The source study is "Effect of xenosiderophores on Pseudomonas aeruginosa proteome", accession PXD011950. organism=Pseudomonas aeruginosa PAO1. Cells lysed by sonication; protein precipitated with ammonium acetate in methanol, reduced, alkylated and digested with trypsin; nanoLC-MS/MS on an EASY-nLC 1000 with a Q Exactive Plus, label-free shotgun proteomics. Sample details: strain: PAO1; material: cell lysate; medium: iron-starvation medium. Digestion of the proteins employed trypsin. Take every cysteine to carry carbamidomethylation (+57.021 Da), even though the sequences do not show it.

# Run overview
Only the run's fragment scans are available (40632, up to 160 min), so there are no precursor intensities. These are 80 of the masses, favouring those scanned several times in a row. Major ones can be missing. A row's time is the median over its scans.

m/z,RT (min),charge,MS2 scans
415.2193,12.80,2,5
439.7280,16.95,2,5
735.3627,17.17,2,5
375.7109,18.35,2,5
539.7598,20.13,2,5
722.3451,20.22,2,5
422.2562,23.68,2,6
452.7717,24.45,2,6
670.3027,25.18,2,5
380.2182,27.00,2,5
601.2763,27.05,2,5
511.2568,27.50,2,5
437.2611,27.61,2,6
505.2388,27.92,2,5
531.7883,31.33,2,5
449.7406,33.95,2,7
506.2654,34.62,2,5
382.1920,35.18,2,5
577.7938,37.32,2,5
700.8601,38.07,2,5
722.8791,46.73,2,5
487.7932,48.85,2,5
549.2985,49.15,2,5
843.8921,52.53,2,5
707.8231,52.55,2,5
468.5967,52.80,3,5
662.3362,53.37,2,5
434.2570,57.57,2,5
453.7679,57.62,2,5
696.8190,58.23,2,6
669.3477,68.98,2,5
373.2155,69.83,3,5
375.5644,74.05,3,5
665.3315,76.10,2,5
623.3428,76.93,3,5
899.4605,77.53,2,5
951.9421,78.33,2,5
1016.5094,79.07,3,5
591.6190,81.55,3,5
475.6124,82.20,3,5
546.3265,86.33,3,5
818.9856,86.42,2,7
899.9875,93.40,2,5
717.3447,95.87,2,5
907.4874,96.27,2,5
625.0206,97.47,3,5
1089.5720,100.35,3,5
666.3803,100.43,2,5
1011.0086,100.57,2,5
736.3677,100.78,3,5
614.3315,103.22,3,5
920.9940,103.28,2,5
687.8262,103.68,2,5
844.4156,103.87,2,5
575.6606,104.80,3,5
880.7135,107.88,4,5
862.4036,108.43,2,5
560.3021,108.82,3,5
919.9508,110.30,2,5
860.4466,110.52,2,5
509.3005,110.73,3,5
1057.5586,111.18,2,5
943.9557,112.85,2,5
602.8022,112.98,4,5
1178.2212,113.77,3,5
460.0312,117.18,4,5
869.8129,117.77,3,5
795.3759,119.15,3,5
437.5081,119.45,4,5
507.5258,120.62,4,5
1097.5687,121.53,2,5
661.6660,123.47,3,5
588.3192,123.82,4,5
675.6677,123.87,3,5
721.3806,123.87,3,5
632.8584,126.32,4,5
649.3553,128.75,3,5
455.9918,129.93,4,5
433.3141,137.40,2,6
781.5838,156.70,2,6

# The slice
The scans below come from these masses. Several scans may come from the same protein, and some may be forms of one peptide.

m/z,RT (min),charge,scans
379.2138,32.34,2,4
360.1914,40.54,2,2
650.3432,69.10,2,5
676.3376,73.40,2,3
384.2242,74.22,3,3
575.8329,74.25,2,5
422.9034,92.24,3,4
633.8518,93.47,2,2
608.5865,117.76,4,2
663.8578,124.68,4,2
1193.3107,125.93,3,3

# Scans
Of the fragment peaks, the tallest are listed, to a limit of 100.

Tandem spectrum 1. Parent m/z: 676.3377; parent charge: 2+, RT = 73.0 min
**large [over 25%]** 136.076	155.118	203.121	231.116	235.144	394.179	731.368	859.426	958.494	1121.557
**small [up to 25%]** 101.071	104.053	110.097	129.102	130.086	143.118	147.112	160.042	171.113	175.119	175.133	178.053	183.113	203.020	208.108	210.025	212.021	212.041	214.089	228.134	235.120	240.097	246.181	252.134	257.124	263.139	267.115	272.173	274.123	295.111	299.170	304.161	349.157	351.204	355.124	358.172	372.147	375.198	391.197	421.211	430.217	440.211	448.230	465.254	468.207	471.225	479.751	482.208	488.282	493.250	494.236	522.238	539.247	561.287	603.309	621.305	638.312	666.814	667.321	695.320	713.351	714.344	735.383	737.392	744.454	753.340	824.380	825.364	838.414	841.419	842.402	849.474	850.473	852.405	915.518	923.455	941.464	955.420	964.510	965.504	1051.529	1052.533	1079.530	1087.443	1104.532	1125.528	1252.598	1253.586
Fragment ions:
101.071 immonium Q
104.053 immonium M
136.076 immonium Y
175.119 y1
203.121 a2
228.134 int(VQ)
231.116 b2
235.144 int(YV-CO)
257.124 int(QQ)
263.139 int(YV)
267.115 int(MY-CO)
295.111 int(MY)
304.161 y2
358.172 y3-NH3
375.198 y3
391.197 int(YVQ)
394.179 b3
421.211 y7-H2O++
430.217 y7++
465.254 a4
479.751 y8++
488.282 y4
493.250 b4
522.238 int(MYVQ)
561.287 y9++
603.309 y5
621.305 b5
713.351 y6-H2O
714.344 y6-NH3
731.368 y6
841.419 y7-H2O
842.402 y7-NH3
859.426 y7
941.464 y8-NH3
958.494 y8
1104.532 y9-NH3
1121.557 y9
1252.598 y10
Matches: {"VMYVQQDIAER": "very strong, 99%"}

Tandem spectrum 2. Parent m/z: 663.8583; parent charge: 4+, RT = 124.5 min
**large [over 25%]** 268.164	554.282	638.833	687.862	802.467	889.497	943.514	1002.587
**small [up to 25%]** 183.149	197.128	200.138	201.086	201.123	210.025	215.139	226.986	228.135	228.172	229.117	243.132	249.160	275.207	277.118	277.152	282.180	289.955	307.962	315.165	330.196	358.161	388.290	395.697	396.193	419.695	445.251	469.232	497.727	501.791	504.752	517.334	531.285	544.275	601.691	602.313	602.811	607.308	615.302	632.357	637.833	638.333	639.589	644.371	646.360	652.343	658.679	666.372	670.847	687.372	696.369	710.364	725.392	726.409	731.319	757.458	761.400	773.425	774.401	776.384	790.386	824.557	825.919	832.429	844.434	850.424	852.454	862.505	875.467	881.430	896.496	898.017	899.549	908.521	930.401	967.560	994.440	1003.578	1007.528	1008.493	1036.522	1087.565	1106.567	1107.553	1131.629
Fragment ions:
197.128 b2
200.138 int(NL-CO)
201.123 int(IS)
215.139 int(EI-CO)
228.135 int(NL)
229.117 int(LN(deam))
243.132 int(EI)
268.164 y7+++
275.207 y2
277.118 int(FE)
358.161 int(IDE)
388.290 y3
395.697 b8++
445.251 y8++
469.232 b9++
501.791 y9++
517.334 y4
544.275 int(PVAFE)
554.282 b11++
602.811 b12++
632.357 y5
652.343 b13++
666.372 y12-H2O++
687.862 b14++
761.400 b15++
773.425 y14++
790.386 b8
802.467 y7
825.919 b16++
889.497 y8
1002.587 y9
1036.522 b10
1107.553 b11
1131.629 y10
Matches: {"VPGNLN(deam)GHFVAPVAFEISGIDELKK": "moderate, 80%", "VPGN(deam)LNGHFVAPVAFEISGIDELKK": "very weak, 15%"}
The fragments leave the site open.

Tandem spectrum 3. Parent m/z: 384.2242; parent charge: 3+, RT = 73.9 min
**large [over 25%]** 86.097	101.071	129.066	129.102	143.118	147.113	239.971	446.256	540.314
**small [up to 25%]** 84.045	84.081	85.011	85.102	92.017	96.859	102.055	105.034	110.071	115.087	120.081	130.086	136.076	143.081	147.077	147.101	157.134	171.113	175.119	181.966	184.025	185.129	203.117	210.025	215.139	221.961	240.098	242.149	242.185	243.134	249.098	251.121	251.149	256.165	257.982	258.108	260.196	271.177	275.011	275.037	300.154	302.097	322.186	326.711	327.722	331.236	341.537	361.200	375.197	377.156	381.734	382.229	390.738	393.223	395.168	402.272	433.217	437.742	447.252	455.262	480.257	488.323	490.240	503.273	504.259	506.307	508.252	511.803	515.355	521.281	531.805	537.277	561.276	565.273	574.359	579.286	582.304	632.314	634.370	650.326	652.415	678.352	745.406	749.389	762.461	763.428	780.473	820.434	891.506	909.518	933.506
Fragment ions:
84.045 immonium E-H2O
84.081 immonium K-NH3
86.097 immonium L/I
101.071 a2
102.055 immonium E
110.071 immonium H
115.087 int(AA-CO)
129.066 b2
129.102 y1-H2O
130.086 y1-NH3
143.081 int(AA)
143.118 int(GL-CO)
147.113 y1
157.134 int(IA-CO)
171.113 int(GL)
185.129 int(IA)
215.139 int(LE-CO)
240.098 int(EQ-H2O)
242.149 b3
242.185 y2-H2O
243.134 int(LE)
251.149 int(HI)
256.165 int(IAA)
258.108 int(EQ)
260.196 y2
300.154 int(GLE)
322.186 int(HIA)
326.711 y6++
331.236 y3
341.537 y9+++
375.197 b7++
377.156 int(EQH-H2O)
382.229 y7-NH3++
390.738 y7++
393.223 int(HIAA)
395.168 int(EQH)
402.272 y4
446.256 y8-H2O++
455.262 y8++
508.252 int(LEQH)
511.803 y9++
515.355 y5
531.805 y10-NH3++
540.314 y10++
652.415 y6
749.389 b7
780.473 y7
820.434 b8
891.506 y8-H2O
909.518 y8
Matches: {"AGLEQHIAALK": "very strong, 99%"}

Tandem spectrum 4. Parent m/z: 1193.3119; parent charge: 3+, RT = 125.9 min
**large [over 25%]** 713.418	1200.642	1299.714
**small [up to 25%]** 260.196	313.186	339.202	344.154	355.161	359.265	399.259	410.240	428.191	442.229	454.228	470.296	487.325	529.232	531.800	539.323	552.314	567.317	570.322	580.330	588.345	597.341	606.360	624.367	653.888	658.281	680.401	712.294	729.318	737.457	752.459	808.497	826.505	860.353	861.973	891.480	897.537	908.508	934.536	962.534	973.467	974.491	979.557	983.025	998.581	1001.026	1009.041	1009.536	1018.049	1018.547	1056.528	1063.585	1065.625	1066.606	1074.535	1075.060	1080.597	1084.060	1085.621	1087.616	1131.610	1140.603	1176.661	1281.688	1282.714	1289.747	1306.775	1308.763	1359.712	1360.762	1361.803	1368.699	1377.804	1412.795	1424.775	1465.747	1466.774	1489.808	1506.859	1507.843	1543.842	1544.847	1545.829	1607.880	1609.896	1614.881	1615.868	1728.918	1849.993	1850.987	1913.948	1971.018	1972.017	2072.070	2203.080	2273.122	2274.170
Fragment ions:
260.196 y2
313.186 b3
339.202 int(PGAI)
344.154 int(TGGQ)
355.161 int(PEQ)
359.265 y3
399.259 int(IATL)
410.240 int(PGAIA)
442.229 b4
454.228 int(PEQV)
470.296 y4-NH3
487.325 y4
531.800 b11-H2O++
552.314 b5-H2O
570.322 b5
588.345 b12-H2O++
597.341 b12++
653.888 b13++
680.401 b14-H2O++
713.418 y6
808.497 y7-H2O
826.505 y7
891.480 b9-NH3
897.537 y8
908.508 b9
962.534 b10-NH3
979.557 b10
998.581 y9
1009.041 b21-H2O++
1009.536 b21-NH3++
1018.049 b21++
1018.547 b21++ iso1
1063.585 b11-NH3
1075.060 b22-NH3++
1080.597 b11
1085.621 y10
1176.661 b12-NH3
1200.642 y11
1281.688 y12-H2O
1289.747 b13-NH3
1299.714 y12
1306.775 b13
1360.762 b14-NH3
1377.804 b14
1412.795 y13
1489.808 b15-NH3
1506.859 b15
1543.842 y14
1544.847 y14 iso1
1607.880 b16
1614.881 y15
1728.918 y16
1849.993 b19
1850.987 b19 iso1
1971.018 y19
1972.017 y19 iso1
2072.070 y20
Matches: {"QLAEKPGAIATLIAETGGQNAMIVDSTALPEQVIK": "very strong, 99%"}

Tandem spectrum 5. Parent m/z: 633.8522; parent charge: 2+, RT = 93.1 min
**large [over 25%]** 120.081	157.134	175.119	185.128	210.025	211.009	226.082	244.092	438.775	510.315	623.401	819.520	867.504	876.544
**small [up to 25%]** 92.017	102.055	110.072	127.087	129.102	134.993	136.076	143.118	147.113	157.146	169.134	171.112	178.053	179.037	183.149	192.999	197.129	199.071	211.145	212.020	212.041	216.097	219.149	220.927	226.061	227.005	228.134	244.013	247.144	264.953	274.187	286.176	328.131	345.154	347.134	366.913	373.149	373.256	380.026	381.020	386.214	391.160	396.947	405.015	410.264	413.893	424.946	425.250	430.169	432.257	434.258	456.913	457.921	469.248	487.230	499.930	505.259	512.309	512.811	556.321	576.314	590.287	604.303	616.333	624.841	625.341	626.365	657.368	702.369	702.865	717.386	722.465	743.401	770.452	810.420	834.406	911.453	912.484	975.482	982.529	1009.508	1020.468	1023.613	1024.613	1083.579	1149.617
Fragment ions:
102.055 a1
110.072 immonium H
120.081 immonium F
175.119 y1
216.097 a2
226.082 b2-H2O
244.092 b2
274.187 y2
373.149 b3-H2O
373.256 y3
391.160 b3
410.264 y7++
430.169 b4-H2O
438.775 y8++
510.315 y4
512.309 y9++
623.401 y5
624.841 p-H2O++
625.341 p-NH3++
722.465 y6
819.520 y7
876.544 y8
1023.613 y9
1024.613 y9 iso1
Matches: {"ENFGPVLHVVR": "very strong, 99%"}
Probable second peptide in the scan: ALTDPLTGLPNR (2+, m/z 634.35): b2 185.128, b3 286.176, y3 386.214, y5 556.321, y6 657.368, y7 770.452, y8 867.504, y9 982.529, y10 1083.579

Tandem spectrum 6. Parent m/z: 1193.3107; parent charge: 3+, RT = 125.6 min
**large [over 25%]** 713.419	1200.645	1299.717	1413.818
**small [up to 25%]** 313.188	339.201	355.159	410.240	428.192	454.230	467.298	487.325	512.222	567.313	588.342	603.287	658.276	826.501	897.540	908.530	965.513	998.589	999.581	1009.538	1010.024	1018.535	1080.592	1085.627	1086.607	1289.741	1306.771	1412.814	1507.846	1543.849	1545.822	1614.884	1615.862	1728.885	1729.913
The same precursor as scan 4 and at about the same time. Recurring here: scan 4's y8, y9, y10, y11, y12, y13, y14 and y15.
Fragment ions:
313.188 b3
339.201 int(PGAI)
355.159 int(PEQ)
410.240 int(PGAIA)
454.230 int(PEQV)
487.325 y4
567.313 int(PEQVI)
588.342 b12-H2O++
713.419 y6
826.501 y7
897.540 y8
908.530 b9
998.589 y9
1009.538 b21-NH3++
1080.592 b11
1085.627 y10
1200.645 y11
1289.741 b13-NH3
1299.717 y12
1306.771 b13
1412.814 y13
1413.818 y13 iso1
1543.849 y14
1614.884 y15
Matches: {"QLAEKPGAIATLIAETGGQNAMIVDSTALPEQVIK": "strong, 90%"}

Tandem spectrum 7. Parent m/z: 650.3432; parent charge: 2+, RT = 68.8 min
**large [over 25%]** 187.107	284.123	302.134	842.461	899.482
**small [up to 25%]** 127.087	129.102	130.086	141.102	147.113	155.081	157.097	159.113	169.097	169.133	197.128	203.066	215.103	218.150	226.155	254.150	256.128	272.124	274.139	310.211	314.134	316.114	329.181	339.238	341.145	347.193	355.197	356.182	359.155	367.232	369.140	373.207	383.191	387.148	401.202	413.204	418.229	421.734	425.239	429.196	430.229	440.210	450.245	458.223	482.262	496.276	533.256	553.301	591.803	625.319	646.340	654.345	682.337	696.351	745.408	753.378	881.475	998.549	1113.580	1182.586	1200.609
Fragment ions:
127.087 int(GP-CO)
129.102 y1-H2O
130.086 y1-NH3
147.113 y1
155.081 int(GP)
157.097 int(VG)
159.113 a2
169.097 b2-H2O
169.133 int(PV-CO)
187.107 b2
197.128 int(PV)
203.066 int(SD)
215.103 int(DV)
218.150 y2
254.150 int(VGP)
272.124 int(DVG)
274.139 a3
284.123 b3-H2O
302.134 b3
310.211 int(PVI)
316.114 int(DAE)
329.181 y3-H2O
347.193 y3
359.155 int(SDVG)
367.232 int(GPVI)
373.207 y7++
383.191 b4-H2O
387.148 int(DAEA)
401.202 b4
418.229 y4
421.734 y8++
425.239 int(PVID)
429.196 int(IDAE)
430.229 a5
440.210 b5-H2O
450.245 y9++
458.223 b5
496.276 int(PVIDA)
533.256 y5
591.803 y12-H2O++
625.319 int(PVIDAE)
646.340 y6
654.345 b7
745.408 y7
842.461 y8
881.475 y9-H2O
899.482 y9
998.549 y10
1113.580 y11
1200.609 y12
Matches: {"VSDVGPVIDAEAK": "very strong, 99%"}

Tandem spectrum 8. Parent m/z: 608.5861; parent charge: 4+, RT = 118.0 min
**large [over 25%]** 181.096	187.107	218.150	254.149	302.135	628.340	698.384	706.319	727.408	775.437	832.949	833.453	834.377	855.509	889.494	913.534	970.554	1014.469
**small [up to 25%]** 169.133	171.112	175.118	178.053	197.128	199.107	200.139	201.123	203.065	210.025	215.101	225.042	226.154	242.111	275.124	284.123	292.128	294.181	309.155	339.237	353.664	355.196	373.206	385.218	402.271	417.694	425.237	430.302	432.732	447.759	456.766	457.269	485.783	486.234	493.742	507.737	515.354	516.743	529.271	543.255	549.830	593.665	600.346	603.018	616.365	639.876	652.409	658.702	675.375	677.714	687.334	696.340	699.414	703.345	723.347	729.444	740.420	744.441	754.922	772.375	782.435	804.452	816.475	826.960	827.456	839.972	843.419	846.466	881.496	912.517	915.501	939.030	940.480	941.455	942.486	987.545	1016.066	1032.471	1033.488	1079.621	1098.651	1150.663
Relative to scan 7, the neutral mass is about 1131.64 Da heavier. Shared peaks include scan 7's b2 and b3. Shifted by that mass, divided by the ion's charge: scan 7's y7++ to 939.030 (y18++ here), y8++ to 987.545 (y19++ here), y9++ to 1016.066 (y20++ here).
Fragment ions:
187.107 b2
254.149 int(VGP)
284.123 b3-H2O
302.135 b3
402.271 y4
425.237 int(PVID)
515.354 y5
639.876 y12++
652.409 y6
658.702 y19+++
677.714 y20+++
775.437 y15++
832.949 y16++
833.453 y16++ iso1
889.494 y17++
939.030 y18++
987.545 y19++
1016.066 y20++
1079.621 y10
1150.663 y11
Matches: {"VSDVGPVIDAEAKAGLEQHIAALK": "strong, 95%"}

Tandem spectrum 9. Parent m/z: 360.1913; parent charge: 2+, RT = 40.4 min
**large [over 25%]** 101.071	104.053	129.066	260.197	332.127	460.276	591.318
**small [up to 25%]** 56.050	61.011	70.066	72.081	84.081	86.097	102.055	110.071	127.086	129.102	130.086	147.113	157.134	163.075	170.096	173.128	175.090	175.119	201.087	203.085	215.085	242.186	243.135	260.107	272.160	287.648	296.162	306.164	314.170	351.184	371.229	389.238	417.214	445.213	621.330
Fragment ions:
84.081 immonium K-NH3
86.097 immonium L/I
101.071 a2
102.055 immonium E
104.053 immonium M
129.066 b2
129.102 y1-H2O
130.086 y1-NH3
147.113 y1
175.090 int(AM-CO)
201.087 int(AE)
203.085 int(AM)
242.186 y2-H2O
243.135 int(EL)
260.107 b3
260.197 y2
287.648 y5-NH3++
296.162 y5++
314.170 int(AEL)
332.127 int(MAE)
351.184 p-H2O++
371.229 y3-H2O
389.238 y3
445.213 int(MAEL)
460.276 y4
591.318 y5
Matches: {"GAMAELK": "very strong, 99%"}

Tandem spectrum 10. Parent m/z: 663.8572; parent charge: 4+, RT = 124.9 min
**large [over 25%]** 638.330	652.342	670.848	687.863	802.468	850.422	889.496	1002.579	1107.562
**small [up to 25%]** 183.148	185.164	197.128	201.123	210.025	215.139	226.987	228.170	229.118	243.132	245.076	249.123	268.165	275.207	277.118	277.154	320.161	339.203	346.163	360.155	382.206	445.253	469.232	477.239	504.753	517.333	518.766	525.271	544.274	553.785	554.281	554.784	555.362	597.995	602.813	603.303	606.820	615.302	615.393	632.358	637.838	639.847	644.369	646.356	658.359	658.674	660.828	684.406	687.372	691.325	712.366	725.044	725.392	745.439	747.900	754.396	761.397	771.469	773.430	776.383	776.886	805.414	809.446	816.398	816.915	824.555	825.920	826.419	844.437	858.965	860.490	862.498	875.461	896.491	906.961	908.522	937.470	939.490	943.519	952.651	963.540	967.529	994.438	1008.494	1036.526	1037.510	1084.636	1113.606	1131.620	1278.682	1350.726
Fragment ions:
197.128 b2
201.123 int(IS)
215.139 int(EI-CO)
229.118 int(LN(deam))
243.132 int(EI)
245.076 int(DE)
249.123 int(FE-CO)
268.165 y7+++
275.207 y2
277.118 int(FE)
339.203 int(APVA)
382.206 int(PGNL)
445.253 y8++
469.232 b9++
517.333 y4
518.766 b10++
544.274 int(PVAFE)
554.281 b11++
554.784 b11++ iso1
602.813 b12++
632.358 y5
639.847 y11++
652.342 b13++
687.863 b14++
745.439 y6
761.397 b15++
773.430 y14++
802.468 y7
816.915 b16-H2O++
825.920 b16++
826.419 b16++ iso1
889.496 y8
937.470 b9
1002.579 y9
1036.526 b10
1107.562 b11
1113.606 y10-H2O
1131.620 y10
1278.682 y11
Matches: {"VPGNLN(deam)GHFVAPVAFEISGIDELKK": "moderate, 80%", "VPGN(deam)LNGHFVAPVAFEISGIDELKK": "very weak, 15%"}
The fragments leave the site open.

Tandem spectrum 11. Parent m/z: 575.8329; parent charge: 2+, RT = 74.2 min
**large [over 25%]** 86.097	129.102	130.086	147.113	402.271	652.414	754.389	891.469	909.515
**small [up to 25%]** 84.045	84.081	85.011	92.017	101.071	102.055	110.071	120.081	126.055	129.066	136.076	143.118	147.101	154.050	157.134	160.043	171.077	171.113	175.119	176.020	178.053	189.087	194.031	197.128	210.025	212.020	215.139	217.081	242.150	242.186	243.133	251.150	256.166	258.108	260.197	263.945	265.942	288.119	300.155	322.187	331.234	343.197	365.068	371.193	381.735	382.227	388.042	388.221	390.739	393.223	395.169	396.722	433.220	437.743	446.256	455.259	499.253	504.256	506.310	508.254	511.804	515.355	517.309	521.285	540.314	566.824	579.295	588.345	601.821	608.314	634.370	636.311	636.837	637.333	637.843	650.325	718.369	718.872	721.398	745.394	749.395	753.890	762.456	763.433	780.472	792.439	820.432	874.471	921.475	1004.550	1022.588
The same neutral mass as scan 3, at another charge and at about the same time. Shared peaks include that scan's y5, y6, y7, y7++, y8, y8++, y9++ and y10++.
Fragment ions:
84.045 immonium E-H2O
84.081 immonium K-NH3
86.097 immonium L/I
101.071 a2
102.055 immonium E
110.071 immonium H
129.066 b2
129.102 y1-H2O
130.086 y1-NH3
143.118 int(GL-CO)
147.113 y1
171.113 int(GL)
215.139 int(LE-CO)
242.150 b3
242.186 y2-H2O
243.133 int(LE)
251.150 int(HI)
256.166 int(IAA)
258.108 int(EQ)
260.197 y2
300.155 int(GLE)
322.187 int(HIA)
331.234 y3
343.197 a4
371.193 b4
382.227 y7-NH3++
390.739 y7++
393.223 int(HIAA)
395.169 int(EQH)
402.271 y4
446.256 y8-H2O++
455.259 y8++
499.253 b5
508.254 int(LEQH)
511.804 y9++
515.355 y5
540.314 y10++
566.824 p-H2O++
608.314 a6
636.311 b6
652.414 y6
721.398 a7
749.395 b7
780.472 y7
792.439 a8
820.432 b8
891.469 b9
909.515 y8
1004.550 b10
Matches: {"AGLEQHIAALK": "very strong, 99%"}

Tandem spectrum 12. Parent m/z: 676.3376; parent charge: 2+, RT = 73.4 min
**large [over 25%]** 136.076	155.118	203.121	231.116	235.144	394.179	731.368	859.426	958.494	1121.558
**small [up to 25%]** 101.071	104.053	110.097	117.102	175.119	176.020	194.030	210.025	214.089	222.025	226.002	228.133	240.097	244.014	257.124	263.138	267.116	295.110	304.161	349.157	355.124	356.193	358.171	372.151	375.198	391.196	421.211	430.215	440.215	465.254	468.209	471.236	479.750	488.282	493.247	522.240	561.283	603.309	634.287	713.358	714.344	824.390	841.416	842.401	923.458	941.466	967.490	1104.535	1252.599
Same precursor as scan 1 and at about the same time. Shared peaks include that scan's y6, y7, y7++, y8, y8++, y9, y9++ and y10.
Fragment ions:
101.071 immonium Q
104.053 immonium M
136.076 immonium Y
175.119 y1
203.121 a2
228.133 int(VQ)
231.116 b2
235.144 int(YV-CO)
257.124 int(QQ)
263.138 int(YV)
267.116 int(MY-CO)
295.110 int(MY)
304.161 y2
356.193 int(VQQ)
358.171 y3-NH3
372.151 int(QQD)
375.198 y3
391.196 int(YVQ)
394.179 b3
421.211 y7-H2O++
430.215 y7++
465.254 a4
471.236 y8-NH3++
479.750 y8++
488.282 y4
493.247 b4
522.240 int(MYVQ)
561.283 y9++
603.309 y5
713.358 y6-H2O
714.344 y6-NH3
731.368 y6
841.416 y7-H2O
842.401 y7-NH3
859.426 y7
941.466 y8-NH3
958.494 y8
1104.535 y9-NH3
1121.558 y9
1252.599 y10
Matches: {"VMYVQQDIAER": "very strong, 99%"}

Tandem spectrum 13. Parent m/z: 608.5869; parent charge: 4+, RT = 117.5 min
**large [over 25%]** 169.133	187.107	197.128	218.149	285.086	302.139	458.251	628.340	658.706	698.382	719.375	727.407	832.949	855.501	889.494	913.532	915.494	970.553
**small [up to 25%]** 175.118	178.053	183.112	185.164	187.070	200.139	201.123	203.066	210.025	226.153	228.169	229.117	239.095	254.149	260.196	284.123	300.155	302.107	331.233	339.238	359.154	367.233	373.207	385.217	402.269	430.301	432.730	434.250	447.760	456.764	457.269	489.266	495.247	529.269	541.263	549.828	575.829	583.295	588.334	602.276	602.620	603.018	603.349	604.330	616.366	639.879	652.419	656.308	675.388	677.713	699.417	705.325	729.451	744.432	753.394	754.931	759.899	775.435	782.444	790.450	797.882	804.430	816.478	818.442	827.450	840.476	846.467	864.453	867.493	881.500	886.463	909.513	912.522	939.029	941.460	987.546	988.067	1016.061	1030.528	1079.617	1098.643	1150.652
Same precursor as scan 8 and at about the same time. Shared peaks include that scan's y15++, y16++, y17++, y18++, y19++, y19+++, y20++ and y20+++.
Fragment ions:
187.107 b2
254.149 int(VGP)
260.196 y2
284.123 b3-H2O
300.155 int(IDA)
302.139 b3
331.233 y3
359.154 int(SDVG)
367.233 int(GPVI)
402.269 y4
575.829 y11++
604.330 p-NH3++++
639.879 y12++
652.419 y6
658.706 y19+++
675.388 y13++
677.713 y20+++
753.394 b16-NH3++
775.435 y15++
832.949 y16++
864.453 b9-H2O
889.494 y17++
909.513 y8
939.029 y18++
987.546 y19++
1016.061 y20++
1079.617 y10
1150.652 y11
Matches: {"VSDVGPVIDAEAKAGLEQHIAALK": "very strong, 99%"}
Probable second peptide in the scan: RIDGSVVKGPSLADLVAK (3+, m/z 609.02): y2 218.149, b3 385.217, y4 430.301, b5 529.269, y6 616.366, b6 628.340, b7 727.407, y7 729.451, y8 816.478, b8 855.501, b9 912.522, y9 913.532, y10 970.553, y11 1098.643

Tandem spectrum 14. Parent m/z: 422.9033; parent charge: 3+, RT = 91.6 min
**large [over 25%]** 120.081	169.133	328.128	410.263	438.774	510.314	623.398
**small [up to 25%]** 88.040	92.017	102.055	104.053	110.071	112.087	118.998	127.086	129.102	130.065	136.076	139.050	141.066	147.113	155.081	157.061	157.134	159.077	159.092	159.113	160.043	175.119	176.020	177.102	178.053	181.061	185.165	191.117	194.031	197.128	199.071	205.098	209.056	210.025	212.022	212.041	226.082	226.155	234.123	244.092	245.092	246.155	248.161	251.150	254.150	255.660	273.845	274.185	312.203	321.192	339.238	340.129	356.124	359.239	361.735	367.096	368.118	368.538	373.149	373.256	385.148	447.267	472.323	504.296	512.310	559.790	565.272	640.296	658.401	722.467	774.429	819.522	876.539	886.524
Same neutral mass as scan 5, in a different charge state. Recurring here: scan 5's y4, y5, y6, y7, y7++, y8, y8++ and y9++.
Fragment ions:
102.055 a1
110.071 immonium H
112.087 immonium R-NH3
120.081 immonium F
127.086 int(GP-CO)
155.081 int(GP)
169.133 int(PV-CO)
175.119 y1
177.102 int(FG-CO)
197.128 int(PV)
205.098 int(FG)
226.082 b2-H2O
244.092 b2
251.150 int(LH)
254.150 int(GPV)
255.660 y4++
274.185 y2
312.203 y5++
361.735 y6++
373.149 b3-H2O
373.256 y3
410.263 y7++
438.774 y8++
510.314 y4
512.310 y9++
623.398 y5
722.467 y6
819.522 y7
876.539 y8
Matches: {"ENFGPVLHVVR": "very strong, 99%"}

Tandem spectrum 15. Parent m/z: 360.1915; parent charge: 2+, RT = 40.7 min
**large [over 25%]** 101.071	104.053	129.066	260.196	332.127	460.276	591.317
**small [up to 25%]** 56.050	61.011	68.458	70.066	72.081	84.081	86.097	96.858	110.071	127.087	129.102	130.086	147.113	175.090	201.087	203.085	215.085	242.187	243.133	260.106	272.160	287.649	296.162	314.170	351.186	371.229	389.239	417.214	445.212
The same precursor as scan 9 and at about the same time. The peaks in common include that scan's b2, b3, y1, y2, y3, y4, y5 and y5++.
Fragment ions:
84.081 immonium K-NH3
86.097 immonium L/I
101.071 a2
104.053 immonium M
129.066 b2
129.102 y1-H2O
130.086 y1-NH3
147.113 y1
175.090 int(AM-CO)
201.087 int(AE)
203.085 int(AM)
242.187 y2-H2O
243.133 int(EL)
260.106 b3
260.196 y2
287.649 y5-NH3++
296.162 y5++
314.170 int(AEL)
332.127 int(MAE)
351.186 p-H2O++
371.229 y3-H2O
389.239 y3
445.212 int(MAEL)
460.276 y4
591.317 y5
Matches: {"GAMAELK": "very strong, 99%"}

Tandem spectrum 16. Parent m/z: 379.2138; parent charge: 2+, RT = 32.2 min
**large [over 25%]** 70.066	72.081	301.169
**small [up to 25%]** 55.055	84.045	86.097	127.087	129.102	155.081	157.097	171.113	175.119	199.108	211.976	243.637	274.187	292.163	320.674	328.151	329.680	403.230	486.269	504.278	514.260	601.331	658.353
Fragment ions:
70.066 immonium P
72.081 immonium V
84.045 immonium E-H2O
127.087 int(GP-CO)
129.102 a2
155.081 int(GP)
157.097 b2
171.113 int(PT-CO)
175.119 y1
199.108 int(PT)
243.637 y4-H2O++
274.187 y2
292.163 y5-H2O++
301.169 y5++
320.674 y6-H2O++
328.151 int(PTE)
329.680 y6++
403.230 y3
486.269 y4-H2O
504.278 y4
601.331 y5
658.353 y6
Matches: {"VGPTEVR": "very strong, 99%"}

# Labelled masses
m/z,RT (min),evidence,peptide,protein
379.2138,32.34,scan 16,VGPTEVR,putA
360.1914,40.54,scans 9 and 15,GAMAELK,putA
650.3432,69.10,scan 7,VSDVGPVIDAEAK,putA
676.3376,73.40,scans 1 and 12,VMYVQQDIAER,putA
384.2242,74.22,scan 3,AGLEQHIAALK,putA
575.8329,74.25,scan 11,AGLEQHIAALK,putA
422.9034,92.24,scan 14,ENFGPVLHVVR,putA
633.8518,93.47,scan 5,ENFGPVLHVVR,putA
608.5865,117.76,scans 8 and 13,VSDVGPVIDAEAKAGLEQHIAALK,putA
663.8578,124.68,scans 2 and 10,VPGNLN(deam)GHFVAPVAFEISGIDELKK (site uncertain),putA
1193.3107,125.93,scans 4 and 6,QLAEKPGAIATLIAETGGQNAMIVDSTALPEQVIK,putA

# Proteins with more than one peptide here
- Scans 1, 2, 3, 4, 5, 6, 7, 8, 9, 10, 11, 12, 13, 14, 15 and 16: 9 peptides of Bifunctional protein PutA (putA, Q9I5F6). These scans cover residues 800-834, 853-863, 870-907 and 918-953 of its 1060 residues.